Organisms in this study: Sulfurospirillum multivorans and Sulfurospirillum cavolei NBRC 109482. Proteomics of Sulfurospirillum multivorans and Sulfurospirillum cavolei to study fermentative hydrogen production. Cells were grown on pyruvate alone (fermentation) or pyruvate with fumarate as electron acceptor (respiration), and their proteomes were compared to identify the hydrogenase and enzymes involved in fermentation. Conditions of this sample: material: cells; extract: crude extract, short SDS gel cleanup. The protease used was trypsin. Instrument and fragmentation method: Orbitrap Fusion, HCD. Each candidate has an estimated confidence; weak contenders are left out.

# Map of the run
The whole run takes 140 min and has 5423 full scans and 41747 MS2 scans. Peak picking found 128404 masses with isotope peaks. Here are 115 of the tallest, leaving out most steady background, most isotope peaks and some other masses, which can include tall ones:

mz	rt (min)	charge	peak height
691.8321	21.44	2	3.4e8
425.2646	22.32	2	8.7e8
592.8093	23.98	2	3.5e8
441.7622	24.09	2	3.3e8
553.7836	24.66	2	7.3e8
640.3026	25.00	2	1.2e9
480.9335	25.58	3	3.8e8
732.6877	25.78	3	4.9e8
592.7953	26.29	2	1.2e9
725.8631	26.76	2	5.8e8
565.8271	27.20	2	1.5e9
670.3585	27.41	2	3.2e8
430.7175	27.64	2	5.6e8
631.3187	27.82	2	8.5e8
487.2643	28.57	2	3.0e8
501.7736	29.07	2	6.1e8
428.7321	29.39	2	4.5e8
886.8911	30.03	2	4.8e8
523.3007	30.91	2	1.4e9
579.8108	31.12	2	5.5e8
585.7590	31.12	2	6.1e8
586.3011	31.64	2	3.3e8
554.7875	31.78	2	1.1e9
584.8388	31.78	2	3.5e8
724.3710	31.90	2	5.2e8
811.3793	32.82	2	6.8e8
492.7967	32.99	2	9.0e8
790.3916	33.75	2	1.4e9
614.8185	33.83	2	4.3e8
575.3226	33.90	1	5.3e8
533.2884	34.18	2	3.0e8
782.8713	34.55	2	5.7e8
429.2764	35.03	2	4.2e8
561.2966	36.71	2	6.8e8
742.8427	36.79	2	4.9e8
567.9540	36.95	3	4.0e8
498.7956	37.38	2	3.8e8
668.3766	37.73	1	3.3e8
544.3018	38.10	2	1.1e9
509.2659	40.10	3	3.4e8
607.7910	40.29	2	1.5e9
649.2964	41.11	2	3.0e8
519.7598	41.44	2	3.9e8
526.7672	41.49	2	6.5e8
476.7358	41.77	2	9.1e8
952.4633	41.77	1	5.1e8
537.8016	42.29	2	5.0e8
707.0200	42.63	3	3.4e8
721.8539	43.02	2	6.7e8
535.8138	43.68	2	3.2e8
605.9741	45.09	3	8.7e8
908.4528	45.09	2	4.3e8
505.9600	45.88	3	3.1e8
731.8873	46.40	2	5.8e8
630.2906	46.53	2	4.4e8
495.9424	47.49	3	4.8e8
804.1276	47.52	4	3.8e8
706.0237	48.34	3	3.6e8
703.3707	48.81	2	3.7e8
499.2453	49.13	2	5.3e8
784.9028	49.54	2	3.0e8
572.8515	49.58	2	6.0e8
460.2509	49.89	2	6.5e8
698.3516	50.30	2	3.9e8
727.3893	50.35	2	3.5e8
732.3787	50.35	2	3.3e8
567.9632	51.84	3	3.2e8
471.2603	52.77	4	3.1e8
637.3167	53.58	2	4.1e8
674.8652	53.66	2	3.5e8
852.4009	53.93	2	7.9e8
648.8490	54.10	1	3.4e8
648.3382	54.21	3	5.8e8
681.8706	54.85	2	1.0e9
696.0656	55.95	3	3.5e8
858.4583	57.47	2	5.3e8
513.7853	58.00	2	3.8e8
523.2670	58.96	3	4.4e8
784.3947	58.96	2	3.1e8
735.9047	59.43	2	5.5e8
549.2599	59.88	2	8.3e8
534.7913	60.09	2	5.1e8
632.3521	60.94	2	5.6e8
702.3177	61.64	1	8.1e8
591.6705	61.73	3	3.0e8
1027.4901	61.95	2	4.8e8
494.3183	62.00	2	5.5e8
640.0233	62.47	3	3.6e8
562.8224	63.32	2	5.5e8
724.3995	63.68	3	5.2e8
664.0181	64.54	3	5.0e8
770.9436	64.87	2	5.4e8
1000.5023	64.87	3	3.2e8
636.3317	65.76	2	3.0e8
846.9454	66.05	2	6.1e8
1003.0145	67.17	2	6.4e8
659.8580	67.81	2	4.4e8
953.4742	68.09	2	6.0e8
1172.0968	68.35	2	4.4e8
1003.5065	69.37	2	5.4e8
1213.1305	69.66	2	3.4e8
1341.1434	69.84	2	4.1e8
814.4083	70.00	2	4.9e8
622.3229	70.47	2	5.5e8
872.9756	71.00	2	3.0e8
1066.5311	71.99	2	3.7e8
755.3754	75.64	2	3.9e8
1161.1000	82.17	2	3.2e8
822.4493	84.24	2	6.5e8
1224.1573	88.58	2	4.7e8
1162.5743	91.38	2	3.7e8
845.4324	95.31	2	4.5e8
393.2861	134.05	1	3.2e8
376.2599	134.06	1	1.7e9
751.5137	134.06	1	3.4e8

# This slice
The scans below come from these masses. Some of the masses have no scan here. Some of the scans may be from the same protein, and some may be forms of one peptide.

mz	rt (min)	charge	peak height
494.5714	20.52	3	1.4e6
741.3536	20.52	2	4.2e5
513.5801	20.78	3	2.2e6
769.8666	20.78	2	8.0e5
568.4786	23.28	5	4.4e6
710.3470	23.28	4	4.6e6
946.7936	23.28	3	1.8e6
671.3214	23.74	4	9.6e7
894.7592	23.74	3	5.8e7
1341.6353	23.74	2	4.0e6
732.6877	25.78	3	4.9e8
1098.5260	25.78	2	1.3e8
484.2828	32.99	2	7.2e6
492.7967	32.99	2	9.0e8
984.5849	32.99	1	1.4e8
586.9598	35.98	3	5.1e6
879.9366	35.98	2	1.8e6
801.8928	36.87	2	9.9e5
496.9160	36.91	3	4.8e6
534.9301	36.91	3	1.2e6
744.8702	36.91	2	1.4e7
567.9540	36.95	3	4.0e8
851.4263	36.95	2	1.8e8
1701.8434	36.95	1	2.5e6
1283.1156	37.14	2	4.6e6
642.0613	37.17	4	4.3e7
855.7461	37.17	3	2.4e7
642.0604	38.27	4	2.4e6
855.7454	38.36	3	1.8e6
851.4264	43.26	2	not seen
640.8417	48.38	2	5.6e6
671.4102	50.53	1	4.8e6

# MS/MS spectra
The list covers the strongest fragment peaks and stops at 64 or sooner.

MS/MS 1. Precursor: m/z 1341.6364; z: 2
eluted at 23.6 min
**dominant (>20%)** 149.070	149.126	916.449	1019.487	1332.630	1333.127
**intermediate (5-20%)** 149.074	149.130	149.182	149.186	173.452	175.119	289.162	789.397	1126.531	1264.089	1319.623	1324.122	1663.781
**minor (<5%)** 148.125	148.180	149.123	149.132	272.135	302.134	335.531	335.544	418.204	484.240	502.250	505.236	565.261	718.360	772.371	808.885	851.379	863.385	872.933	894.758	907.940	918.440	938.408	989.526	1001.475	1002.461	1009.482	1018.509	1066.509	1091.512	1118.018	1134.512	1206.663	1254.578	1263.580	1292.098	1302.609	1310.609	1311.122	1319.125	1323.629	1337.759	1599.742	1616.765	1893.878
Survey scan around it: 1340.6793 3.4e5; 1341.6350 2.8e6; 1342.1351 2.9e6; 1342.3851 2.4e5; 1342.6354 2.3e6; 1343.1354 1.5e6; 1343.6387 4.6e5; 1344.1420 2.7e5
ID: VTTEAYGESKPVATNDTEAGRSENR - very strong, 99%
Protein: Outer membrane peptidoglycan-binding protein (SMUL_2633, A0AA86ANZ5)
Fragment matches:
ion	m/z
y1	175.119
y2	289.162
y3	418.204
y4	505.236
y6	718.360
y7	789.397
y8	918.440
y9	1019.487
y10	1134.512
y15	1616.765
y15++	808.885
y16++	872.933
y17++	916.449
y19++	1009.482
y21++	1126.531
y24++	1292.098
b5	502.250
b8	851.379
b9	938.408
b10	1066.509
b16	1663.781
b18	1893.878
b24++	1254.578
y2-NH3	272.135
y7-NH3	772.371
y9-H2O	1001.475
y9-NH3	1002.461
y15-NH3	1599.742
y17-NH3++	907.940
y21-NH3++	1118.018
b5-H2O	484.240
precursor-H2O++	1332.630
precursor-NH3++	1333.127
internal TEA	302.134

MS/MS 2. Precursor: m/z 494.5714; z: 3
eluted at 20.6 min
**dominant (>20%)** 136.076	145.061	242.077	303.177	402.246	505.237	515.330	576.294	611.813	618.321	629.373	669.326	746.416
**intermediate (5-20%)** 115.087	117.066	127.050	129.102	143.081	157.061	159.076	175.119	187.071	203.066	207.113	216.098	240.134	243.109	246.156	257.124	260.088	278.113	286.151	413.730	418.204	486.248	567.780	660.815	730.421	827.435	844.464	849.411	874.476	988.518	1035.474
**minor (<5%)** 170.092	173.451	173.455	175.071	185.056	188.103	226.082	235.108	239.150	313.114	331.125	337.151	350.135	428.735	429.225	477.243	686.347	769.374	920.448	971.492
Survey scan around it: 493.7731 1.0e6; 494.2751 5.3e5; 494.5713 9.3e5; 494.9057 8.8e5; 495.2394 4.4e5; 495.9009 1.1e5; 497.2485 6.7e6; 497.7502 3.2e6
ID: GSDAYNQKLSDQR - very strong, 99%
Protein: Outer membrane peptidoglycan-binding protein (SMUL_2633, A0AA86ANZ5)
Fragment matches:
ion	m/z
y1	175.119
y2	303.177
y3	418.204
y4	505.237
y5	618.321
y6	746.416
y7	874.476
y8	988.518
y9++	576.294
y10++	611.813
y11++	669.326
b2	145.061
b3	260.088
b4	331.125
y2-NH3	286.151
y7-H2O++	428.735
y7-NH3++	429.225
y8-NH3	971.492
y8-NH3++	486.248
y9-NH3++	567.780
y11-NH3++	660.815
b2-H2O	127.050
b3-H2O	242.077
b4-H2O	313.114
a2	117.066
internal DA-CO	159.076
internal SD-CO	175.071
internal SD-H2O	185.056
internal DA	187.071
internal SD	203.066
internal AY-CO	207.113
internal AY	235.108
internal NQ	243.109
internal YN	278.113
internal DAY	350.135
imm Y	136.076

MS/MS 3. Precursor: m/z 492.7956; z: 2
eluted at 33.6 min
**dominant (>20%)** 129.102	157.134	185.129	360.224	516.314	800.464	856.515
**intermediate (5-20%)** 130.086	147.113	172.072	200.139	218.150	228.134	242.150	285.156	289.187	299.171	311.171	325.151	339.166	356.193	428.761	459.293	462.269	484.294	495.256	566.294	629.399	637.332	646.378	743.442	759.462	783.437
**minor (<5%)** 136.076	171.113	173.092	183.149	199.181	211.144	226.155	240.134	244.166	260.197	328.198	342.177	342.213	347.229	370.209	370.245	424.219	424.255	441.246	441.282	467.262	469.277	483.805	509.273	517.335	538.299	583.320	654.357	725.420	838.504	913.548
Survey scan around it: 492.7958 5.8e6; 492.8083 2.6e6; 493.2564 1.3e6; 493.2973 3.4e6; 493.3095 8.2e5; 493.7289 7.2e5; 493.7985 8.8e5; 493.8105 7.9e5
ID: ALGNLGVAAAK - very strong, 99%
Protein: Outer membrane peptidoglycan-binding protein (SMUL_2633, A0AA86ANZ5)
Fragment matches:
ion	m/z
y1	147.113
y2	218.150
y3	289.187
y4	360.224
y5	459.293
y6	516.314
y7	629.399
y8	743.442
y9	800.464
y10	913.548
b2	185.129
b3	242.150
b4	356.193
b5	469.277
y1-H2O	129.102
y1-NH3	130.086
y2-H2O	200.139
y4-H2O	342.213
y9-NH3	783.437
b4-NH3	339.166
b6-NH3	509.273
a2	157.134
a4	328.198
a5	441.282
internal LG	171.113
internal GN	172.072
internal NL	228.134
internal LGN	285.156
internal GVAA	299.171
internal GNLG	342.177

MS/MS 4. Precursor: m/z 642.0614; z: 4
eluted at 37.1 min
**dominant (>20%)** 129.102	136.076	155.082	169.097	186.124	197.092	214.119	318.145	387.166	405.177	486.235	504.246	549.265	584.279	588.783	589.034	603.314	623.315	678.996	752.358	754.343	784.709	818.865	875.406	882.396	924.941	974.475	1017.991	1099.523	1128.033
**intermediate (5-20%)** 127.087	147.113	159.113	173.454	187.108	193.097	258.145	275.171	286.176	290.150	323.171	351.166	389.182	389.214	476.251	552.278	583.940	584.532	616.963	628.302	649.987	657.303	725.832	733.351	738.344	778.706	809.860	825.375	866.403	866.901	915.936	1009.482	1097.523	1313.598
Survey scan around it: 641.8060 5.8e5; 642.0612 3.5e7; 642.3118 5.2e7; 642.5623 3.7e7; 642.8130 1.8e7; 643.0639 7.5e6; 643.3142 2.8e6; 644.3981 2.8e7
ID: VNPGYSVVLEGHTDSKGSDAYNQK - very strong, 99%
Protein: Outer membrane peptidoglycan-binding protein (SMUL_2633, A0AA86ANZ5)
Fragment matches:
ion	m/z
y1	147.113
y2	275.171
y3	389.214
y4	552.278
y5	623.315
y6	738.344
y7	825.375
y8	882.396
y10	1097.523
y10++	549.265
y12	1313.598
y12++	657.303
y13++	725.832
y14++	754.343
y15++	818.865
y16++	875.406
y16+++	583.940
y17++	924.941
y17+++	616.963
y18++	974.475
y18+++	649.987
y19++	1017.991
y19+++	678.996
y20++	1099.523
y20+++	733.351
y21++	1128.033
y21+++	752.358
y22+++	784.709
y22++++	588.783
b2	214.119
y1-H2O	129.102
y2-NH3	258.145
y15-H2O++	809.860
y16-H2O++	866.403
y16-NH3++	866.901
y17-H2O++	915.936
y19-NH3++	1009.482
b2-NH3	197.092
b4-NH3	351.166
a2	186.124
internal PG-CO	127.087
internal PG	155.082
internal SV-CO	159.113
internal SV-H2O	169.097
internal SV	187.108
internal SVV	286.176
internal PGY	318.145
internal PGYS	405.177
internal PGYSV	504.246
internal PGYSVV	603.314
imm Y	136.076
y22++++ isotope	589.034

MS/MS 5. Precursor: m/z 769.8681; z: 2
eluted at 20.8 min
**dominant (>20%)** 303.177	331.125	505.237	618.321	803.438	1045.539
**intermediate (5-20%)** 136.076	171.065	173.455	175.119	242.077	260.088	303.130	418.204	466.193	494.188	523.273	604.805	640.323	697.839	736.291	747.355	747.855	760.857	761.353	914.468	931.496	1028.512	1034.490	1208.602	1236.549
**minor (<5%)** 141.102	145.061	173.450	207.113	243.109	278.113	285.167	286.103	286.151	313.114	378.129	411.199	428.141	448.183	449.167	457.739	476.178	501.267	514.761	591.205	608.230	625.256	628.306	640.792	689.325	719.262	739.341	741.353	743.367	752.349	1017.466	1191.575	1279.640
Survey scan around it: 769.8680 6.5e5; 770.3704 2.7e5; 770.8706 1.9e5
Compared with scan 2, this peptide measures about 57.03 Da heavier. Recurring here: that scan's b2, b3, b4, y1, y2, y3, y4 and y5. Shifted by that mass, divided by the ion's charge: scan 2's y6 to 803.438, y7 to 931.496, y8 to 1045.539, y9++ to 604.805, y10++ to 640.323.
ID: GSDAYNQK(+57.02)LSDQR - strong, 90%
Protein: Outer membrane peptidoglycan-binding protein (SMUL_2633, A0AA86ANZ5)
Fragment matches:
ion	m/z
y1	175.119
y2	303.177
y3	418.204
y4	505.237
y5	618.321
y6	803.438
y7	931.496
y8	1045.539
y8++	523.273
y9	1208.602
y9++	604.805
y10	1279.640
y10++	640.323
y11++	697.839
y12++	741.353
b2	145.061
b3	260.088
b4	331.125
b5	494.188
b6	608.230
b7	736.291
b9	1034.490
b11	1236.549
y2-H2O	285.167
y2-NH3	286.151
y7-NH3	914.468
y7-NH3++	457.739
y8-NH3	1028.512
y8-NH3++	514.761
y9-NH3	1191.575
y11-NH3++	689.325
b3-H2O	242.077
b4-H2O	313.114
b5-H2O	476.178
b6-NH3	591.205
b7-NH3	719.262
b9-NH3	1017.466
a4	303.130
a5	466.193
precursor-H2O++	760.857
precursor-NH3++	761.353
internal NQ	243.109
internal YN	278.113
internal K(+57.02)LSD	501.267
imm Y	136.076

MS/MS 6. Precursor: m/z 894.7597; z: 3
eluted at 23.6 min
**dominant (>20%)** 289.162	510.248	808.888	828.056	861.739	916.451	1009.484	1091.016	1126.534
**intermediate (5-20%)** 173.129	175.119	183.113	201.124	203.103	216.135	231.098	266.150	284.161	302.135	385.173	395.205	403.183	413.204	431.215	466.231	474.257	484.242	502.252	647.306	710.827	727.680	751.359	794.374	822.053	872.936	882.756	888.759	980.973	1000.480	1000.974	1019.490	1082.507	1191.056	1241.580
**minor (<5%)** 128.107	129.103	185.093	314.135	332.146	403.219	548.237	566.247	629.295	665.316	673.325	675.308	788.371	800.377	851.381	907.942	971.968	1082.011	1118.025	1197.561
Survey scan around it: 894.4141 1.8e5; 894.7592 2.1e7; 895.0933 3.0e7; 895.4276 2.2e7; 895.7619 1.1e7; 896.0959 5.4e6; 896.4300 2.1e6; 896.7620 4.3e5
The same neutral mass as scan 1, at another charge and at about the same time. Shared peaks include that scan's y1, y2, y9, y15++, y16++, y17++, y19++ and y21++.
ID: VTTEAYGESKPVATNDTEAGRSENR - very strong, 99%
Protein: Outer membrane peptidoglycan-binding protein (SMUL_2633, A0AA86ANZ5)
Fragment matches:
ion	m/z
y1	175.119
y2	289.162
y7++	395.205
y9	1019.490
y9++	510.248
y12++	675.308
y13++	710.827
y15++	808.888
y16++	872.936
y17++	916.451
y18++	980.973
y19++	1009.484
y20++	1091.016
y21++	1126.534
y22++	1191.056
y22+++	794.374
y23++	1241.580
y23+++	828.056
y24+++	861.739
b2	201.124
b4	431.215
b5	502.252
b6	665.316
b8	851.381
b23++	1197.561
y14-H2O++	751.359
y15-NH3++	800.377
y17-NH3++	907.942
y18-H2O++	971.968
y19-H2O++	1000.480
y19-NH3++	1000.974
y20-H2O++	1082.011
y20-NH3++	1082.507
y21-NH3++	1118.025
b2-H2O	183.113
b3-H2O	284.161
b4-H2O	413.204
b5-H2O	484.242
b6-H2O	647.306
a2	173.129
a4	403.219
a5	474.257
precursor-H2O+++	888.759
internal TT-H2O	185.093
internal TT	203.103
internal SK	216.135
internal TE	231.098
internal TEA	302.135
internal TTE-H2O	314.135
internal TTE	332.146
internal TTEA	403.183

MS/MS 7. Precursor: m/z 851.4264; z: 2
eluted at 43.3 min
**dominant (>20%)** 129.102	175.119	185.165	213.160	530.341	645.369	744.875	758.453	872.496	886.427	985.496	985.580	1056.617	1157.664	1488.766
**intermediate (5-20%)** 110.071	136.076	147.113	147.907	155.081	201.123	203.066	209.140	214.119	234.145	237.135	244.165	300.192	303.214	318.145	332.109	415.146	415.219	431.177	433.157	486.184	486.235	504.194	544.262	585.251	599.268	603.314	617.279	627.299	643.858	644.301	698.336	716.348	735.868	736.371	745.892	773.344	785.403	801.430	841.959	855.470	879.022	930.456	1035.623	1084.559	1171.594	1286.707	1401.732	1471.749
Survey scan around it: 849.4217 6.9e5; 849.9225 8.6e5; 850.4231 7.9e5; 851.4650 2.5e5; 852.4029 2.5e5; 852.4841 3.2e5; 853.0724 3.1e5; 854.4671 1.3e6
Against scan 4, the neutral mass is about 863.38 Da lighter. The peaks in common include that scan's b2 and y1. Shifted by that mass: that scan's y10 to 234.145 (y2 here).
ID: VNPGYSVVLEGHTDSK - very strong, 98%
Protein: Outer membrane peptidoglycan-binding protein (SMUL_2633, A0AA86ANZ5)
Fragment matches:
ion	m/z
y1	147.113
y2	234.145
y6	644.301
y7	773.344
y8	886.427
y9	985.496
y10	1084.559
y11	1171.594
y14++	744.875
b2	214.119
y1-H2O	129.102
y14-H2O++	735.868
imm H	110.071
imm Y	136.076
y14-H2O++ isotope	736.371
Likely also present: VISDETAINIDNIKR, 2+, precursor 850.96. Ions: y1 175.119, b2 213.160, b3 300.192, y2 303.214, b4 415.219, y4 530.341, b5 544.262, y5 645.369, b7 716.348, y6 758.453, y7 872.496, y8 985.580, y9 1056.617, y10 1157.664, y11 1286.707, y12 1401.732, y13 1488.766

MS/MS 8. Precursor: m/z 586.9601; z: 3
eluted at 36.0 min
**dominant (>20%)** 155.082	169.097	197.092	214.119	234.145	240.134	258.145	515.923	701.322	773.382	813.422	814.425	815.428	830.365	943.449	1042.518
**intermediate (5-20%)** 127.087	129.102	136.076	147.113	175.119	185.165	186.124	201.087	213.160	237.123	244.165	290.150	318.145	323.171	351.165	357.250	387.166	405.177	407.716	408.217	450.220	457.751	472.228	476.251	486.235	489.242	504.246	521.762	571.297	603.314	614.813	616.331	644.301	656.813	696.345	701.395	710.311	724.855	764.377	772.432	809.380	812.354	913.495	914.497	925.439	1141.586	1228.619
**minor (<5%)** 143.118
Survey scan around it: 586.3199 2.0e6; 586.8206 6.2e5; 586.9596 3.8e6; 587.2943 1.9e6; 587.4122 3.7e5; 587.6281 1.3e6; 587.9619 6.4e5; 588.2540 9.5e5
Compared with scan 7, this peptide measures about 57.02 Da heavier. Shared peaks include that scan's b2, y1 and y2. Shifted by that mass: that scan's y6 to 701.322, y7 to 830.365, y8 to 943.449, y9 to 1042.518, y10 to 1141.586.
ID: VNPGYSVVLEGH(+57.02)TDSK - strong, 90%
Protein: Outer membrane peptidoglycan-binding protein (SMUL_2633, A0AA86ANZ5)
Fragment matches:
ion	m/z
y1	147.113
y2	234.145
y4	450.220
y5	644.301
y6	701.322
y6++	351.165
y7	830.365
y8	943.449
y8++	472.228
y9	1042.518
y9++	521.762
y10	1141.586
y10++	571.297
y11	1228.619
y11++	614.813
y12++	696.345
y13++	724.855
y14++	773.382
y14+++	515.923
b2	214.119
y1-H2O	129.102
y7-H2O	812.354
y8-H2O	925.439
y14-H2O++	764.377
b2-NH3	197.092
a2	186.124
internal PGY	318.145
internal PGYS	405.177
internal PGYSV	504.246
internal PGYSVV	603.314
imm Y	136.076

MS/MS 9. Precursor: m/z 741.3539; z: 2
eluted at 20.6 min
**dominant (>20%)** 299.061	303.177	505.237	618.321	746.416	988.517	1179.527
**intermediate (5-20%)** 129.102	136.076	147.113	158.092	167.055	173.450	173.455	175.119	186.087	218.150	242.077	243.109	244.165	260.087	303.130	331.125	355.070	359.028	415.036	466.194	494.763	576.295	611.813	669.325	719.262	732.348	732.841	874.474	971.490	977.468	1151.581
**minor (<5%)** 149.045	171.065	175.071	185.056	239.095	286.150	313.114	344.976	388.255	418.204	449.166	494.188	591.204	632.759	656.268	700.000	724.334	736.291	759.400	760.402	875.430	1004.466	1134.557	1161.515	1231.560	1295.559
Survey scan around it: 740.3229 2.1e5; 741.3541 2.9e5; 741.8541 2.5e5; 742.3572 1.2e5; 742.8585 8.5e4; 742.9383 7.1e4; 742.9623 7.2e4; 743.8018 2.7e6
The same neutral mass as scan 2, at another charge and at about the same time. The peaks in common include that scan's y4, y5, y6, y7, y8, y9++, y10++ and y11++.
ID: GSDAYNQKLSDQR - very strong, 99%
Protein: Outer membrane peptidoglycan-binding protein (SMUL_2633, A0AA86ANZ5)
Fragment matches:
ion	m/z
y1	175.119
y2	303.177
y3	418.204
y4	505.237
y5	618.321
y6	746.416
y7	874.474
y8	988.517
y8++	494.763
y9	1151.581
y9++	576.295
y10++	611.813
y11++	669.325
b3	260.087
b4	331.125
b5	494.188
b7	736.291
b9	977.468
b11	1179.527
y1-NH3	158.092
y2-NH3	286.150
y8-NH3	971.490
y9-NH3	1134.557
b3-H2O	242.077
b4-H2O	313.114
b6-NH3	591.204
b7-NH3	719.262
b11-H2O	1161.515
a4	303.130
a5	466.194
precursor-H2O++	732.348
precursor-NH3++	732.841
internal NQ	243.109
imm Y	136.076

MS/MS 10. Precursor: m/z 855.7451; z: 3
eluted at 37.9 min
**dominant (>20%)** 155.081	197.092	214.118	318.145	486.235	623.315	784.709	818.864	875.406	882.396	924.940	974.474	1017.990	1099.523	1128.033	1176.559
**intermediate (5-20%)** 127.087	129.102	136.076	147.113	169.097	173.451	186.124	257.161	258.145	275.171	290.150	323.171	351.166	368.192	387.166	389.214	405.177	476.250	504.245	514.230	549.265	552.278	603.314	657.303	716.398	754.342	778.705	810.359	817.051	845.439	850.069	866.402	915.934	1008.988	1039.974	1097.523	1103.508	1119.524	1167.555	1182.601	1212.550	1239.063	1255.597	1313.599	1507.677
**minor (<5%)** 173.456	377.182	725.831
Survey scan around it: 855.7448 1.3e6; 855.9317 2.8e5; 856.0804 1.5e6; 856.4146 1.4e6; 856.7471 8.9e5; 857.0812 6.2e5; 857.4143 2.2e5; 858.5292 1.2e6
The same neutral mass as scan 4, in a different charge state. The peaks in common include scan 4's y15++, y16++, y17++, y18++, y19++, y20++, y21++ and y22+++.
ID: VNPGYSVVLEGHTDSKGSDAYNQK - very strong, 99%
Protein: Outer membrane peptidoglycan-binding protein (SMUL_2633, A0AA86ANZ5)
Fragment matches:
ion	m/z
y1	147.113
y2	275.171
y3	389.214
y4	552.278
y5	623.315
y8	882.396
y10	1097.523
y10++	549.265
y11	1212.550
y12	1313.599
y12++	657.303
y13++	725.831
y14	1507.677
y14++	754.342
y15++	818.864
y16++	875.406
y17++	924.940
y18++	974.474
y19++	1017.990
y20++	1099.523
y21++	1128.033
y22++	1176.559
y22+++	784.709
b2	214.118
b4	368.192
y1-H2O	129.102
y2-H2O	257.161
y2-NH3	258.145
y16-H2O++	866.402
y17-H2O++	915.934
y19-H2O++	1008.988
y21-NH3++	1119.524
y22-H2O++	1167.555
b2-NH3	197.092
b4-NH3	351.166
b5-NH3	514.230
a2	186.124
precursor-NH3+++	850.069
internal PG-CO	127.087
internal PG	155.081
internal PGY	318.145
internal PGYS	405.177
internal PGYSV	504.245
internal PGYSVV	603.314
imm Y	136.076

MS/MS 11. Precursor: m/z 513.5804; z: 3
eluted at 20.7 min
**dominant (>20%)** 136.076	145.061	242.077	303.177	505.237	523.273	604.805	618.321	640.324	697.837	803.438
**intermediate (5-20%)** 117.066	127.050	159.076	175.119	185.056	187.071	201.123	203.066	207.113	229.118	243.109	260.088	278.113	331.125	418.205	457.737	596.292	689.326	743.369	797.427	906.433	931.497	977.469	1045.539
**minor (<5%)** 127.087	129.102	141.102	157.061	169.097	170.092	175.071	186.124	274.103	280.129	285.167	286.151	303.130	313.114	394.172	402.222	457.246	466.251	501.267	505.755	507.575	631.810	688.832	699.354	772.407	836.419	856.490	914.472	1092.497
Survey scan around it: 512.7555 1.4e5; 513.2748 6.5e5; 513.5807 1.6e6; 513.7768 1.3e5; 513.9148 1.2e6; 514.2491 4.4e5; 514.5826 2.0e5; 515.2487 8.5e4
Same neutral mass as scan 5, at another charge and at about the same time. Shared peaks include that scan's y5, y6, y7, y8, y8++, y9++, y10++ and y11++.
ID: GSDAYNQK(+57.02)LSDQR - strong, 90%
Protein: Outer membrane peptidoglycan-binding protein (SMUL_2633, A0AA86ANZ5)
Fragment matches:
ion	m/z
y1	175.119
y2	303.177
y3	418.205
y4	505.237
y5	618.321
y6	803.438
y6++	402.222
y7	931.497
y7++	466.251
y8	1045.539
y8++	523.273
y9++	604.805
y10++	640.324
y11++	697.837
b2	145.061
b3	260.088
b4	331.125
y2-H2O	285.167
y2-NH3	286.151
y7-NH3	914.472
y7-H2O++	457.246
y7-NH3++	457.737
y9-NH3++	596.292
y10-NH3++	631.810
y11-H2O++	688.832
y11-NH3++	689.326
b2-H2O	127.050
b3-H2O	242.077
b4-H2O	313.114
a2	117.066
a4	303.130
precursor-H2O+++	507.575
internal DA-CO	159.076
internal SD-CO	175.071
internal SD-H2O	185.056
internal DA	187.071
internal LS	201.123
internal SD	203.066
internal NQ	243.109
internal SDA	274.103
internal YN	278.113
internal K(+57.02)LSD	501.267
imm Y	136.076

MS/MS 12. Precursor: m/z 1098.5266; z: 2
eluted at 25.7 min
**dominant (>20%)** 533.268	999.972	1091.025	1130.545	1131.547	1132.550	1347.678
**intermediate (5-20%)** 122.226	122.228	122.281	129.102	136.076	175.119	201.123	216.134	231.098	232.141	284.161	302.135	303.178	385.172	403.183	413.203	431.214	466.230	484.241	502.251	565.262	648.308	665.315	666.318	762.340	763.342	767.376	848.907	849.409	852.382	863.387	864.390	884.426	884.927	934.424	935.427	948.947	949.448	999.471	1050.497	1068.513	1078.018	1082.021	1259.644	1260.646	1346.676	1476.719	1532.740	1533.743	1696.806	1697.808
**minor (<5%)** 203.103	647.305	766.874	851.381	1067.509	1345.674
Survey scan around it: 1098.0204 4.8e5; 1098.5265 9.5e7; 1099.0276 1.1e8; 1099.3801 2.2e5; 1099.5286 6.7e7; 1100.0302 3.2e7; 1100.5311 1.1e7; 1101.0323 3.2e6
Against scan 6, the neutral mass is about 486.22 Da lighter. Shared peaks include scan 6's b2, b4, b5, b6, b8 and y1. Moved by the same mass: that scan's y9 to 533.268 (y5 here).
ID: VTTEAYGESKPVATNDTEAGR - very strong, 99%
Protein: Outer membrane peptidoglycan-binding protein (SMUL_2633, A0AA86ANZ5)
Fragment matches:
ion	m/z
y1	175.119
y2	232.141
y3	303.178
y5	533.268
y7	762.340
y8	863.387
y9	934.424
y11	1130.545
y13	1345.674
b2	201.123
b4	431.214
b5	502.251
b6	665.315
b8	851.381
b3-H2O	284.161
b4-H2O	413.203
b5-H2O	484.241
b6-H2O	647.305
internal TEA	302.135
internal TTEA	403.183
imm Y	136.076

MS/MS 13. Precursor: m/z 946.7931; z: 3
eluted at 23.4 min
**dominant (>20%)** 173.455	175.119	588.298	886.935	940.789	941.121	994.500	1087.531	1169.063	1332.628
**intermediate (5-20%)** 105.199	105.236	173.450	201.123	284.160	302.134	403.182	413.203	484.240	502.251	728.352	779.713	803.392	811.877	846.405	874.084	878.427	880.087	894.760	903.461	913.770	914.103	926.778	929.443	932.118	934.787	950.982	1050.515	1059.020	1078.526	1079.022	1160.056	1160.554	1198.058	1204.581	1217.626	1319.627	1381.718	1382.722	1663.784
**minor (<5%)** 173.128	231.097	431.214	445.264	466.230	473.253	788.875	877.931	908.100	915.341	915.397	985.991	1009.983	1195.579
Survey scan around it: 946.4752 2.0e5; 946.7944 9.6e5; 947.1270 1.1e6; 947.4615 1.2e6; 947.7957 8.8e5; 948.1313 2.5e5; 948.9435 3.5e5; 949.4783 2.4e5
Against scan 1, the neutral mass is about 156.10 Da heavier. Recurring here: that scan's b5, b16 and y1. Moved by the same mass, divided by the ion's charge: that scan's b24++ to 1332.628 (b25++ here), y2 to 445.264 (y3 here), y15++ to 886.935 (y16++ here), y16++ to 950.982 (y17++ here), y17++ to 994.500 (y18++ here).
ID: VTTEAYGESKPVATNDTEAGRSENRR - very strong, 99%
Protein: Outer membrane peptidoglycan-binding protein (SMUL_2633, A0AA86ANZ5)
Fragment matches:
ion	m/z
y1	175.119
y3	445.264
y8++	473.253
y10++	588.298
y14++	788.875
y16++	886.935
y17++	950.982
y18++	994.500
y19++	1059.020
y20++	1087.531
y21++	1169.063
y22++	1204.581
y23+++	846.405
y24++	1319.627
y24+++	880.087
y25+++	913.770
b2	201.123
b4	431.214
b5	502.251
b16	1663.784
b25++	1332.628
y16-H2O++	877.931
y16-NH3++	878.427
y18-NH3++	985.991
y19-NH3++	1050.515
y20-H2O++	1078.526
y20-NH3++	1079.022
y21-H2O++	1160.056
y21-NH3++	1160.554
y22-H2O++	1195.579
b3-H2O	284.160
b4-H2O	413.203
b5-H2O	484.240
a2	173.128
precursor-H2O+++	940.789
precursor-NH3+++	941.121
internal TE	231.097
internal TEA	302.134
internal TTEA	403.182
y25+++ isotope	914.103

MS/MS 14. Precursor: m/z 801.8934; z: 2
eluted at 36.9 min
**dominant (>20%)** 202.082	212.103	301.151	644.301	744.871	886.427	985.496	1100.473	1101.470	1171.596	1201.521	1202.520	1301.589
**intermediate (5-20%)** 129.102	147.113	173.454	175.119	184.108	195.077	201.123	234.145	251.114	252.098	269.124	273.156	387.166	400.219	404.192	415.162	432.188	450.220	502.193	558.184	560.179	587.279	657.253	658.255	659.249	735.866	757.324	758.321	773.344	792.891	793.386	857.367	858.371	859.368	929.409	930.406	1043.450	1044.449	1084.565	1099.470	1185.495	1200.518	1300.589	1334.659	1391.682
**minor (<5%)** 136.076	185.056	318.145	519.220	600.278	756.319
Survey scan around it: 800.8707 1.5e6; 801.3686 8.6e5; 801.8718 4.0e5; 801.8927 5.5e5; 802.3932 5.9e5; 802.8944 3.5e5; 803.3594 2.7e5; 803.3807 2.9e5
Against scan 7, the neutral mass is about 99.07 Da lighter. Recurring here: that scan's y2, y6, y7, y8, y9, y10, y11 and y14++.
ID: NPGYSVVLEGHTDSK - very strong, 99%
Protein: Outer membrane peptidoglycan-binding protein (SMUL_2633, A0AA86ANZ5)
Fragment matches:
ion	m/z
y1	147.113
y2	234.145
y4	450.220
y5	587.279
y6	644.301
y7	773.344
y8	886.427
y9	985.496
y10	1084.565
y11	1171.596
y12	1334.659
y13	1391.682
y14++	744.871
b2	212.103
b3	269.124
b4	432.188
b5	519.220
y1-H2O	129.102
y7-NH3	756.319
y14-H2O++	735.866
b2-NH3	195.077
b3-H2O	251.114
b3-NH3	252.098
b4-NH3	415.162
b5-NH3	502.193
b6-H2O	600.278
a2	184.108
a4	404.192
precursor-H2O++	792.891
precursor-NH3++	793.386
internal PGY	318.145
imm Y	136.076

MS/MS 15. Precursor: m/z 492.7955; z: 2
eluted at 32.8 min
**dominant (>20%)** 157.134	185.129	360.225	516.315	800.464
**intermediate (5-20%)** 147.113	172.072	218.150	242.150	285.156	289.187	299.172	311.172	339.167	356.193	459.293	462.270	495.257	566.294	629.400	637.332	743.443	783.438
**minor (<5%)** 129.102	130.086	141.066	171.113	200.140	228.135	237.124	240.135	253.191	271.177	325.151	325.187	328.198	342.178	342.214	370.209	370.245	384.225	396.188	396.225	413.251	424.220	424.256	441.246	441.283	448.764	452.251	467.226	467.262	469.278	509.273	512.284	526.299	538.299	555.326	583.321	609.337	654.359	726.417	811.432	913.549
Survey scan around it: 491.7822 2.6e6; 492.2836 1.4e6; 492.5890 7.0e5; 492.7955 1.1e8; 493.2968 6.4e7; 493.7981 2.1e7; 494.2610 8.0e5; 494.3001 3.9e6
Same precursor as scan 3. The peaks in common include scan 3's y3, y4, y5, y6, y7, y8, y9 and y10.
ID: ALGNLGVAAAK - very strong, 99%
Protein: Outer membrane peptidoglycan-binding protein (SMUL_2633, A0AA86ANZ5)
Fragment matches:
ion	m/z
y1	147.113
y2	218.150
y3	289.187
y4	360.225
y5	459.293
y6	516.315
y7	629.400
y8	743.443
y9	800.464
y10	913.549
b2	185.129
b3	242.150
b4	356.193
b5	469.278
b6	526.299
y1-H2O	129.102
y1-NH3	130.086
y2-H2O	200.140
y3-H2O	271.177
y4-H2O	342.214
y8-NH3	726.417
y9-NH3	783.438
y10-NH3++	448.764
b4-NH3	339.167
b5-NH3	452.251
b6-NH3	509.273
a2	157.134
a4	328.198
a5	441.283
internal LG	171.113
internal GN	172.072
internal NL	228.135
internal LGN	285.156
internal GVAA	299.172
internal GNLG	342.178
internal NLGV	384.225

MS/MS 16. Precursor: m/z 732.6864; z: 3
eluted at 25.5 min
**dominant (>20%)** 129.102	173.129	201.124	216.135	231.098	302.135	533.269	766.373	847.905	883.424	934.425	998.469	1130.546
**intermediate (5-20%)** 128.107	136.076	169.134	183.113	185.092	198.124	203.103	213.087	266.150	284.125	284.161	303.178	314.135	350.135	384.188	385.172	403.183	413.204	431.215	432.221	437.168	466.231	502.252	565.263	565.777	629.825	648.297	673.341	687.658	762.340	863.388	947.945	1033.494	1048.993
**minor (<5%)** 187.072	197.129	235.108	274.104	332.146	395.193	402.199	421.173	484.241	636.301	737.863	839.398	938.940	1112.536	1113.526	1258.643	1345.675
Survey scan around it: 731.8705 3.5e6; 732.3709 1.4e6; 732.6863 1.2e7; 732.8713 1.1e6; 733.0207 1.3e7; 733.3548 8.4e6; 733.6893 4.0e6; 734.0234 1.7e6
Same neutral mass as scan 12, at another charge and at about the same time. The peaks in common include scan 12's b5, y3, y5, y7, y8, y9, y11 and y13.
ID: VTTEAYGESKPVATNDTEAGR - very strong, 99%
Protein: Outer membrane peptidoglycan-binding protein (SMUL_2633, A0AA86ANZ5)
Fragment matches:
ion	m/z
y3	303.178
y4	432.221
y5	533.269
y6	648.297
y7	762.340
y8	863.388
y9	934.425
y10	1033.494
y11	1130.546
y11++	565.777
y12	1258.643
y12++	629.825
y13	1345.675
y13++	673.341
y14++	737.863
y15++	766.373
y16++	847.905
y17++	883.424
y18++	947.945
y19++	998.469
y20++	1048.993
b2	201.124
b4	431.215
b5	502.252
y11-H2O	1112.536
y11-NH3	1113.526
y16-NH3++	839.398
b2-H2O	183.113
b3-H2O	284.161
b4-H2O	413.204
b5-H2O	484.241
a2	173.129
internal PV-CO	169.134
internal TT-H2O	185.092
internal GE	187.072
internal PV	197.129
internal SK-H2O	198.124
internal TT	203.103
internal TE-H2O	213.087
internal SK	216.135
internal TE	231.098
internal AY	235.108
internal GES	274.104
internal TEA-H2O	284.125
internal TEA	302.135
internal TTE-H2O	314.135
internal TTE	332.146
internal YGE	350.135
internal GESK	402.199
internal TTEA	403.183
internal EAYG	421.173
internal YGES	437.168
imm Y	136.076

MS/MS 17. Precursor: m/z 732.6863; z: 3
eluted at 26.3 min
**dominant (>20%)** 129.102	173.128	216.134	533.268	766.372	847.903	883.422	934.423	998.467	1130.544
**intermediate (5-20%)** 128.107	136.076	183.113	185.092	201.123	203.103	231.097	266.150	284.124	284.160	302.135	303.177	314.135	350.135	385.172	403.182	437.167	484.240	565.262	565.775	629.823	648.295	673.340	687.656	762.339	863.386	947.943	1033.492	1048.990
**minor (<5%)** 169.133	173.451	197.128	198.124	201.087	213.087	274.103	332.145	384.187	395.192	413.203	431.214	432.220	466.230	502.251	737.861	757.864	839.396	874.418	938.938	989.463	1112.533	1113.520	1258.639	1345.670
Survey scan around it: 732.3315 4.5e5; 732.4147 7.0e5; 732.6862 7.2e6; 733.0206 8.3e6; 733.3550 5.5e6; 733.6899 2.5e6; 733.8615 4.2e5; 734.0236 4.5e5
Same precursor as scan 16. Recurring here: that scan's y13++, y14++, y15++, y16++, y17++, y18++, y19++ and y20++.
ID: VTTEAYGESKPVATNDTEAGR - very strong, 99%
Protein: Outer membrane peptidoglycan-binding protein (SMUL_2633, A0AA86ANZ5)
Fragment matches:
ion	m/z
y3	303.177
y4	432.220
y5	533.268
y6	648.295
y7	762.339
y8	863.386
y9	934.423
y10	1033.492
y11	1130.544
y11++	565.775
y12	1258.639
y12++	629.823
y13	1345.670
y13++	673.340
y14++	737.861
y15++	766.372
y16++	847.903
y17++	883.422
y18++	947.943
y19++	998.467
y20++	1048.990
b2	201.123
b4	431.214
b5	502.251
y11-H2O	1112.533
y11-NH3	1113.520
y15-NH3++	757.864
y16-NH3++	839.396
y19-H2O++	989.463
b2-H2O	183.113
b3-H2O	284.160
b4-H2O	413.203
b5-H2O	484.240
a2	173.128
internal PV-CO	169.133
internal TT-H2O	185.092
internal PV	197.128
internal SK-H2O	198.124
internal EA	201.087
internal TT	203.103
internal TE-H2O	213.087
internal SK	216.134
internal TE	231.097
internal GES	274.103
internal TEA-H2O	284.124
internal TEA	302.135
internal TTE-H2O	314.135
internal TTE	332.145
internal YGE	350.135
internal TTEA	403.182
internal YGES	437.167
imm Y	136.076

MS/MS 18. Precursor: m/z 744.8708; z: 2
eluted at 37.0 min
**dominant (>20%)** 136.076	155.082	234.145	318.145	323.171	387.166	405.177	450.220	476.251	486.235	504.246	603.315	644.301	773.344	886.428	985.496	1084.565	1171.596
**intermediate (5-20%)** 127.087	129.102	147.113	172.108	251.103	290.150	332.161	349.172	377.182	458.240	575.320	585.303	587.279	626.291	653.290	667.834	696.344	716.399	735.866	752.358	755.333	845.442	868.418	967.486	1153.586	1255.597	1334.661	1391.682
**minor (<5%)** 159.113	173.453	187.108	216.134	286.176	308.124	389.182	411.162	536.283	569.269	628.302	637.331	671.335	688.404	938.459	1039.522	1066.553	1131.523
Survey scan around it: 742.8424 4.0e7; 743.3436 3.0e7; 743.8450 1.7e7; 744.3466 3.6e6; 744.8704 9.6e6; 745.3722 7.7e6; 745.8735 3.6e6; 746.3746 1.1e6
Compared with scan 14, the neutral mass is about 114.05 Da lighter. The peaks in common include that scan's y6, y7, y8, y9, y10, y11, y12 and y13. Shifted by that mass: scan 14's b3 to 155.082 (b2 here), b4 to 318.145 (b3 here), b5 to 405.177 (b4 here).
ID: PGYSVVLEGHTDSK - very strong, 99%
Protein: Outer membrane peptidoglycan-binding protein (SMUL_2633, A0AA86ANZ5)
Fragment matches:
ion	m/z
y1	147.113
y2	234.145
y3	349.172
y4	450.220
y5	587.279
y6	644.301
y7	773.344
y8	886.428
y9	985.496
y10	1084.565
y11	1171.596
y12	1334.661
y12++	667.834
y13	1391.682
y13++	696.344
b2	155.082
b3	318.145
b4	405.177
b5	504.246
b6	603.315
b7	716.399
b8	845.442
b10	1039.522
b12	1255.597
b12++	628.302
y1-H2O	129.102
y2-H2O	216.134
y5-H2O	569.269
y6-H2O	626.291
y7-H2O	755.333
y8-H2O	868.418
y9-H2O	967.486
y10-H2O	1066.553
y11-H2O	1153.586
b4-H2O	387.166
b5-H2O	486.235
b6-H2O	585.303
a2	127.087
a3	290.150
a4	377.182
a5	476.251
a6	575.320
a7	688.404
precursor-H2O++	735.866
internal SV-CO	159.113
internal SV	187.108
internal YS	251.103
internal SVV	286.176
internal GYS	308.124
internal GHTD	411.162
imm Y	136.076

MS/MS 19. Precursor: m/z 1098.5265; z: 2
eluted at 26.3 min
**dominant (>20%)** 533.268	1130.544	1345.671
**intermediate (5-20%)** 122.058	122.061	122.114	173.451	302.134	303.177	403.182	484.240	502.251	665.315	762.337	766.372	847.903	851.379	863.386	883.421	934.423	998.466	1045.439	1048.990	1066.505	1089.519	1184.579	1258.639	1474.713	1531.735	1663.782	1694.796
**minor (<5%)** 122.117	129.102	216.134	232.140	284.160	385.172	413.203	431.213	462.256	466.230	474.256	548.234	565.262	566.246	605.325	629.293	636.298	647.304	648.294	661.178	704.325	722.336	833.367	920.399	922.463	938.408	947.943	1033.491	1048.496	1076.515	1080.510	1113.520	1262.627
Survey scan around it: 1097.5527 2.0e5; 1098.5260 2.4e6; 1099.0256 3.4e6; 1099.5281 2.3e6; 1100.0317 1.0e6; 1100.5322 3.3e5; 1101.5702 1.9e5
The same precursor as scan 12. Shared peaks include that scan's y2, y3, y5, y7, y8, y9, y11 and y13.
ID: VTTEAYGESKPVATNDTEAGR - very strong, 99%
Protein: Outer membrane peptidoglycan-binding protein (SMUL_2633, A0AA86ANZ5)
Fragment matches:
ion	m/z
y2	232.140
y3	303.177
y5	533.268
y6	648.294
y7	762.337
y8	863.386
y9	934.423
y10	1033.491
y11	1130.544
y12	1258.639
y13	1345.671
y14	1474.713
y15	1531.735
y15++	766.372
y16	1694.796
y16++	847.903
y17++	883.421
y18++	947.943
y19++	998.466
y20++	1048.990
b4	431.213
b5	502.251
b6	665.315
b7	722.336
b8	851.379
b9	938.408
b10	1066.505
b12	1262.627
b16	1663.782
y11-NH3	1113.520
b3-H2O	284.160
b4-H2O	413.203
b5-H2O	484.240
b6-H2O	647.304
b7-H2O	704.325
b8-H2O	833.367
b9-H2O	920.399
b10-H2O	1048.496
a5	474.256
precursor-H2O++	1089.519
internal SK	216.134
internal TEA	302.134
internal TTEA	403.182

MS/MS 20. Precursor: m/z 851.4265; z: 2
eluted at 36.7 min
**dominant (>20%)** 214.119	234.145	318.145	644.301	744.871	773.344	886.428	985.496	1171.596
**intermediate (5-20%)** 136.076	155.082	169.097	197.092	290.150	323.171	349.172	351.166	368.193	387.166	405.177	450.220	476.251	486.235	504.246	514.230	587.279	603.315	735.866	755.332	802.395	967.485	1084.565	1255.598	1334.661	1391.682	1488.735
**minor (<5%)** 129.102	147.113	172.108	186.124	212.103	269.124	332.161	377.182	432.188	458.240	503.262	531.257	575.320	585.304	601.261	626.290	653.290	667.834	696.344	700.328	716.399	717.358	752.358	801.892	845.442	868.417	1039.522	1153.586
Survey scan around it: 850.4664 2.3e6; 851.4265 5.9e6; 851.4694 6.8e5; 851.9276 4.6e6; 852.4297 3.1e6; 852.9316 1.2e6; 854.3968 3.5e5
Same precursor as scan 7, but 7 min earlier. The peaks in common include that scan's y2, y6, y7, y8, y9, y10, y11 and y14++.
ID: VNPGYSVVLEGHTDSK - very strong, 99%
Protein: Outer membrane peptidoglycan-binding protein (SMUL_2633, A0AA86ANZ5)
Fragment matches:
ion	m/z
y1	147.113
y2	234.145
y3	349.172
y4	450.220
y5	587.279
y6	644.301
y7	773.344
y8	886.428
y9	985.496
y10	1084.565
y11	1171.596
y12	1334.661
y12++	667.834
y13	1391.682
y13++	696.344
y14	1488.735
y14++	744.871
y15++	801.892
b2	214.119
b4	368.193
b5	531.257
b7	717.358
y1-H2O	129.102
y6-H2O	626.290
y7-H2O	755.332
y8-H2O	868.417
y9-H2O	967.485
y11-H2O	1153.586
y14-H2O++	735.866
b2-NH3	197.092
b4-NH3	351.166
b5-NH3	514.230
b6-NH3	601.261
b7-NH3	700.328
a2	186.124
a5	503.262
internal PG	155.082
internal NP	212.103
internal NPG	269.124
internal PGY	318.145
internal PGYS	405.177
internal NPGY	432.188
internal PGYSV	504.246
internal PGYSVV	603.315
imm Y	136.076
y15++ isotope	802.395

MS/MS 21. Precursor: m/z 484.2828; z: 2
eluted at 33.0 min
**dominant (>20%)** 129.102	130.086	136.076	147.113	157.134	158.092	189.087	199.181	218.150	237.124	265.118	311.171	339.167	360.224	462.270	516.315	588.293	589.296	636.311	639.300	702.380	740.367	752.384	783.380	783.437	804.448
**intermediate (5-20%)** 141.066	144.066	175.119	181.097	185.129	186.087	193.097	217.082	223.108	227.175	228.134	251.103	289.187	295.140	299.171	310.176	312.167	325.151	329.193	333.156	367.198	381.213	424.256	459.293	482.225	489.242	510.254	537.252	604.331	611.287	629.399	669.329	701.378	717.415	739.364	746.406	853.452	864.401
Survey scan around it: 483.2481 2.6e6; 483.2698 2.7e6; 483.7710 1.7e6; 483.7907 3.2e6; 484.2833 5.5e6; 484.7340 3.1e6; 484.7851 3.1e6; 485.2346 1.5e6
Relative to scan 15, the neutral mass is about 17.03 Da lighter. Shared peaks include scan 15's b2, y1, y2, y3, y4, y5, y6 and y7. Moved by the same mass: that scan's b4 to 339.167, y9 to 783.437.
ID: ALGN(-17.03)LGVAAAK - moderate, 75%
Protein: Outer membrane peptidoglycan-binding protein (SMUL_2633, A0AA86ANZ5), if the peptide is right
Fragment matches:
ion	m/z
y1	147.113
y2	218.150
y3	289.187
y4	360.224
y5	459.293
y6	516.315
y7	629.399
y9	783.437
b2	185.129
b4	339.167
y1-H2O	129.102
y1-NH3	130.086
a2	157.134
a4	311.171
internal GVA	228.134
internal GVAA	299.171
internal GN(-17.03)LG	325.151
internal N(-17.03)LGV	367.198
internal LGN(-17.03)L	381.213

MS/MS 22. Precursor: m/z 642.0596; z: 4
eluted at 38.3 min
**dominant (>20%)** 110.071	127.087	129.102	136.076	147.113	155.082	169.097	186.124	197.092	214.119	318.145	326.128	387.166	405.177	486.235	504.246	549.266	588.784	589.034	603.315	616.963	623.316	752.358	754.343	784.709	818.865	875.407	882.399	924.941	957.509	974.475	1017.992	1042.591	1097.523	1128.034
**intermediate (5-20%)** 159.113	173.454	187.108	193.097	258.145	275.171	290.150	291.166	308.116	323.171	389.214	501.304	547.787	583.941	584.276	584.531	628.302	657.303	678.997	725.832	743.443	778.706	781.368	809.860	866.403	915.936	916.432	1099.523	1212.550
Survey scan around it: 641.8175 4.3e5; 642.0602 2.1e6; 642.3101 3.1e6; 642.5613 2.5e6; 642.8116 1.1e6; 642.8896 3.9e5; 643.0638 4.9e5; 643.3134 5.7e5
Same neutral mass as scan 10, at another charge and at about the same time. Shared peaks include scan 10's y15++, y16++, y17++, y18++, y19++, y20++, y21++ and y22+++.
ID: VNPGYSVVLEGHTDSKGSDAYNQK - very strong, 99%
Protein: Outer membrane peptidoglycan-binding protein (SMUL_2633, A0AA86ANZ5)
Fragment matches:
ion	m/z
y1	147.113
y2	275.171
y3	389.214
y5	623.316
y8	882.399
y10	1097.523
y10++	549.266
y11	1212.550
y12++	657.303
y13++	725.832
y14++	754.343
y15++	818.865
y16++	875.407
y16+++	583.941
y17++	924.941
y17+++	616.963
y18++	974.475
y19++	1017.992
y19+++	678.997
y20++	1099.523
y21++	1128.034
y21+++	752.358
y22+++	784.709
y22++++	588.784
b2	214.119
y1-H2O	129.102
y2-NH3	258.145
y15-H2O++	809.860
y16-H2O++	866.403
y17-H2O++	915.936
y17-NH3++	916.432
b2-NH3	197.092
a2	186.124
internal PG-CO	127.087
internal PG	155.082
internal SV-CO	159.113
internal SV-H2O	169.097
internal SV	187.108
internal PGY	318.145
internal PGYS	405.177
internal PGYSV	504.246
internal PGYSVV	603.315
imm H	110.071
imm Y	136.076
y16+++ isotope	584.276
y22++++ isotope	589.034

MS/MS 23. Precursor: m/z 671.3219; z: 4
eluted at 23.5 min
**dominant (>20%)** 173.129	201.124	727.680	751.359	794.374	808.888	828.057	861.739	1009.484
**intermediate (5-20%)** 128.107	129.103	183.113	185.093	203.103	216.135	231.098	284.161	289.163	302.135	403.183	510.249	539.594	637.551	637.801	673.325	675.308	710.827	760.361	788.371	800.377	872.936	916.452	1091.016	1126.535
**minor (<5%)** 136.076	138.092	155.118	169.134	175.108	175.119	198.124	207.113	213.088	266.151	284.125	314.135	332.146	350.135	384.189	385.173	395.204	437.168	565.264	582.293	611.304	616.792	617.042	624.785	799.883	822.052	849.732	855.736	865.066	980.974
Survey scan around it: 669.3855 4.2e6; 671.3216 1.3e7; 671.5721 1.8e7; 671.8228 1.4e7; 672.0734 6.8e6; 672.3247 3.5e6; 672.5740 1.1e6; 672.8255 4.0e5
Same neutral mass as scan 1, at another charge and at about the same time. Shared peaks include that scan's y1, y2, y15++, y16++, y17++, y19++ and y21++.
ID: VTTEAYGESKPVATNDTEAGRSENR - very strong, 99%
Protein: Outer membrane peptidoglycan-binding protein (SMUL_2633, A0AA86ANZ5)
Fragment matches:
ion	m/z
y1	175.119
y2	289.163
y7++	395.204
y9++	510.249
y11++	624.785
y12++	675.308
y13++	710.827
y14++	760.361
y15++	808.888
y15+++	539.594
y16++	872.936
y17++	916.452
y17+++	611.304
y18++	980.974
y19++	1009.484
y19+++	673.325
y20++	1091.016
y20+++	727.680
y21++	1126.535
y21+++	751.359
y22+++	794.374
y23+++	828.057
y24+++	861.739
b2	201.124
y15-H2O++	799.883
y15-NH3++	800.377
b2-H2O	183.113
b3-H2O	284.161
a2	173.129
internal TT-CO	175.108
internal TT-H2O	185.093
internal SK-H2O	198.124
internal TT	203.103
internal TE-H2O	213.088
internal SK	216.135
internal TE	231.098
internal TEA-H2O	284.125
internal TEA	302.135
internal TTE-H2O	314.135
internal TTE	332.146
internal YGE	350.135
internal TTEA	403.183
internal YGES	437.168
imm Y	136.076

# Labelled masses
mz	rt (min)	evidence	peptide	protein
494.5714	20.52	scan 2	GSDAYNQKLSDQR	Outer membrane peptidoglycan-binding protein (A0AA86ANZ5)
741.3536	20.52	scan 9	GSDAYNQKLSDQR	Outer membrane peptidoglycan-binding protein (A0AA86ANZ5)
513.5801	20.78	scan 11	GSDAYNQK(+57.02)LSDQR	Outer membrane peptidoglycan-binding protein (A0AA86ANZ5)
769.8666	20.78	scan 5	GSDAYNQK(+57.02)LSDQR	Outer membrane peptidoglycan-binding protein (A0AA86ANZ5)
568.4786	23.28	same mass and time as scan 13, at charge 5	VTTEAYGESKPVATNDTEAGRSENRR	Outer membrane peptidoglycan-binding protein (A0AA86ANZ5)
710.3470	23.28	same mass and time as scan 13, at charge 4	VTTEAYGESKPVATNDTEAGRSENRR	Outer membrane peptidoglycan-binding protein (A0AA86ANZ5)
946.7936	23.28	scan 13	VTTEAYGESKPVATNDTEAGRSENRR	Outer membrane peptidoglycan-binding protein (A0AA86ANZ5)
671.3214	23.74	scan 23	VTTEAYGESKPVATNDTEAGRSENR	Outer membrane peptidoglycan-binding protein (A0AA86ANZ5)
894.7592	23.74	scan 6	VTTEAYGESKPVATNDTEAGRSENR	Outer membrane peptidoglycan-binding protein (A0AA86ANZ5)
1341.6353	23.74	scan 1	VTTEAYGESKPVATNDTEAGRSENR	Outer membrane peptidoglycan-binding protein (A0AA86ANZ5)
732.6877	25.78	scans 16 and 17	VTTEAYGESKPVATNDTEAGR	Outer membrane peptidoglycan-binding protein (A0AA86ANZ5)
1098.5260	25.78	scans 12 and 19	VTTEAYGESKPVATNDTEAGR	Outer membrane peptidoglycan-binding protein (A0AA86ANZ5)
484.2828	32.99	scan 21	ALGN(-17.03)LGVAAAK (uncertain)	Outer membrane peptidoglycan-binding protein (A0AA86ANZ5), if the peptide is right
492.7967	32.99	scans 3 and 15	ALGNLGVAAAK	Outer membrane peptidoglycan-binding protein (A0AA86ANZ5)
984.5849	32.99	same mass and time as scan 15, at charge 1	ALGNLGVAAAK	Outer membrane peptidoglycan-binding protein (A0AA86ANZ5)
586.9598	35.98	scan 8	VNPGYSVVLEGH(+57.02)TDSK	Outer membrane peptidoglycan-binding protein (A0AA86ANZ5)
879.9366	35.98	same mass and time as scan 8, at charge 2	VNPGYSVVLEGH(+57.02)TDSK	Outer membrane peptidoglycan-binding protein (A0AA86ANZ5)
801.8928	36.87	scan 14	NPGYSVVLEGHTDSK	Outer membrane peptidoglycan-binding protein (A0AA86ANZ5)
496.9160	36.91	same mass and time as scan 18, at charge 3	PGYSVVLEGHTDSK	Outer membrane peptidoglycan-binding protein (A0AA86ANZ5)
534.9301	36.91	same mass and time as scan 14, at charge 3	NPGYSVVLEGHTDSK	Outer membrane peptidoglycan-binding protein (A0AA86ANZ5)
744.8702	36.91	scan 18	PGYSVVLEGHTDSK	Outer membrane peptidoglycan-binding protein (A0AA86ANZ5)
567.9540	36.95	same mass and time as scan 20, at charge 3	VNPGYSVVLEGHTDSK	Outer membrane peptidoglycan-binding protein (A0AA86ANZ5)
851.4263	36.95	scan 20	VNPGYSVVLEGHTDSK	Outer membrane peptidoglycan-binding protein (A0AA86ANZ5)
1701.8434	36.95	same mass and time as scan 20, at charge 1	VNPGYSVVLEGHTDSK	Outer membrane peptidoglycan-binding protein (A0AA86ANZ5)
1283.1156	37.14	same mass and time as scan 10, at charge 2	VNPGYSVVLEGHTDSKGSDAYNQK	Outer membrane peptidoglycan-binding protein (A0AA86ANZ5)
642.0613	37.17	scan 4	VNPGYSVVLEGHTDSKGSDAYNQK	Outer membrane peptidoglycan-binding protein (A0AA86ANZ5)
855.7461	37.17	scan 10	VNPGYSVVLEGHTDSKGSDAYNQK	Outer membrane peptidoglycan-binding protein (A0AA86ANZ5)
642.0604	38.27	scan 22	VNPGYSVVLEGHTDSKGSDAYNQK	Outer membrane peptidoglycan-binding protein (A0AA86ANZ5)
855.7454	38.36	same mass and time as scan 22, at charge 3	VNPGYSVVLEGHTDSKGSDAYNQK	Outer membrane peptidoglycan-binding protein (A0AA86ANZ5)
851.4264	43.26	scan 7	VNPGYSVVLEGHTDSK	Outer membrane peptidoglycan-binding protein (A0AA86ANZ5)
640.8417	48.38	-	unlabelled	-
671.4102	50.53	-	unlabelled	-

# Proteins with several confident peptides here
- Scans 1, 2, 3, 4, 5, 6, 7, 8, 9, 10, 11, 12, 13, 14, 15, 16, 17, 18, 19, 20, 22 and 23: 9 peptides of Outer membrane peptidoglycan-binding protein (SMUL_2633, A0AA86ANZ5). These scans cover residues 258-286 and 293-329 of its 336 residues. Scan 21 may belong here too.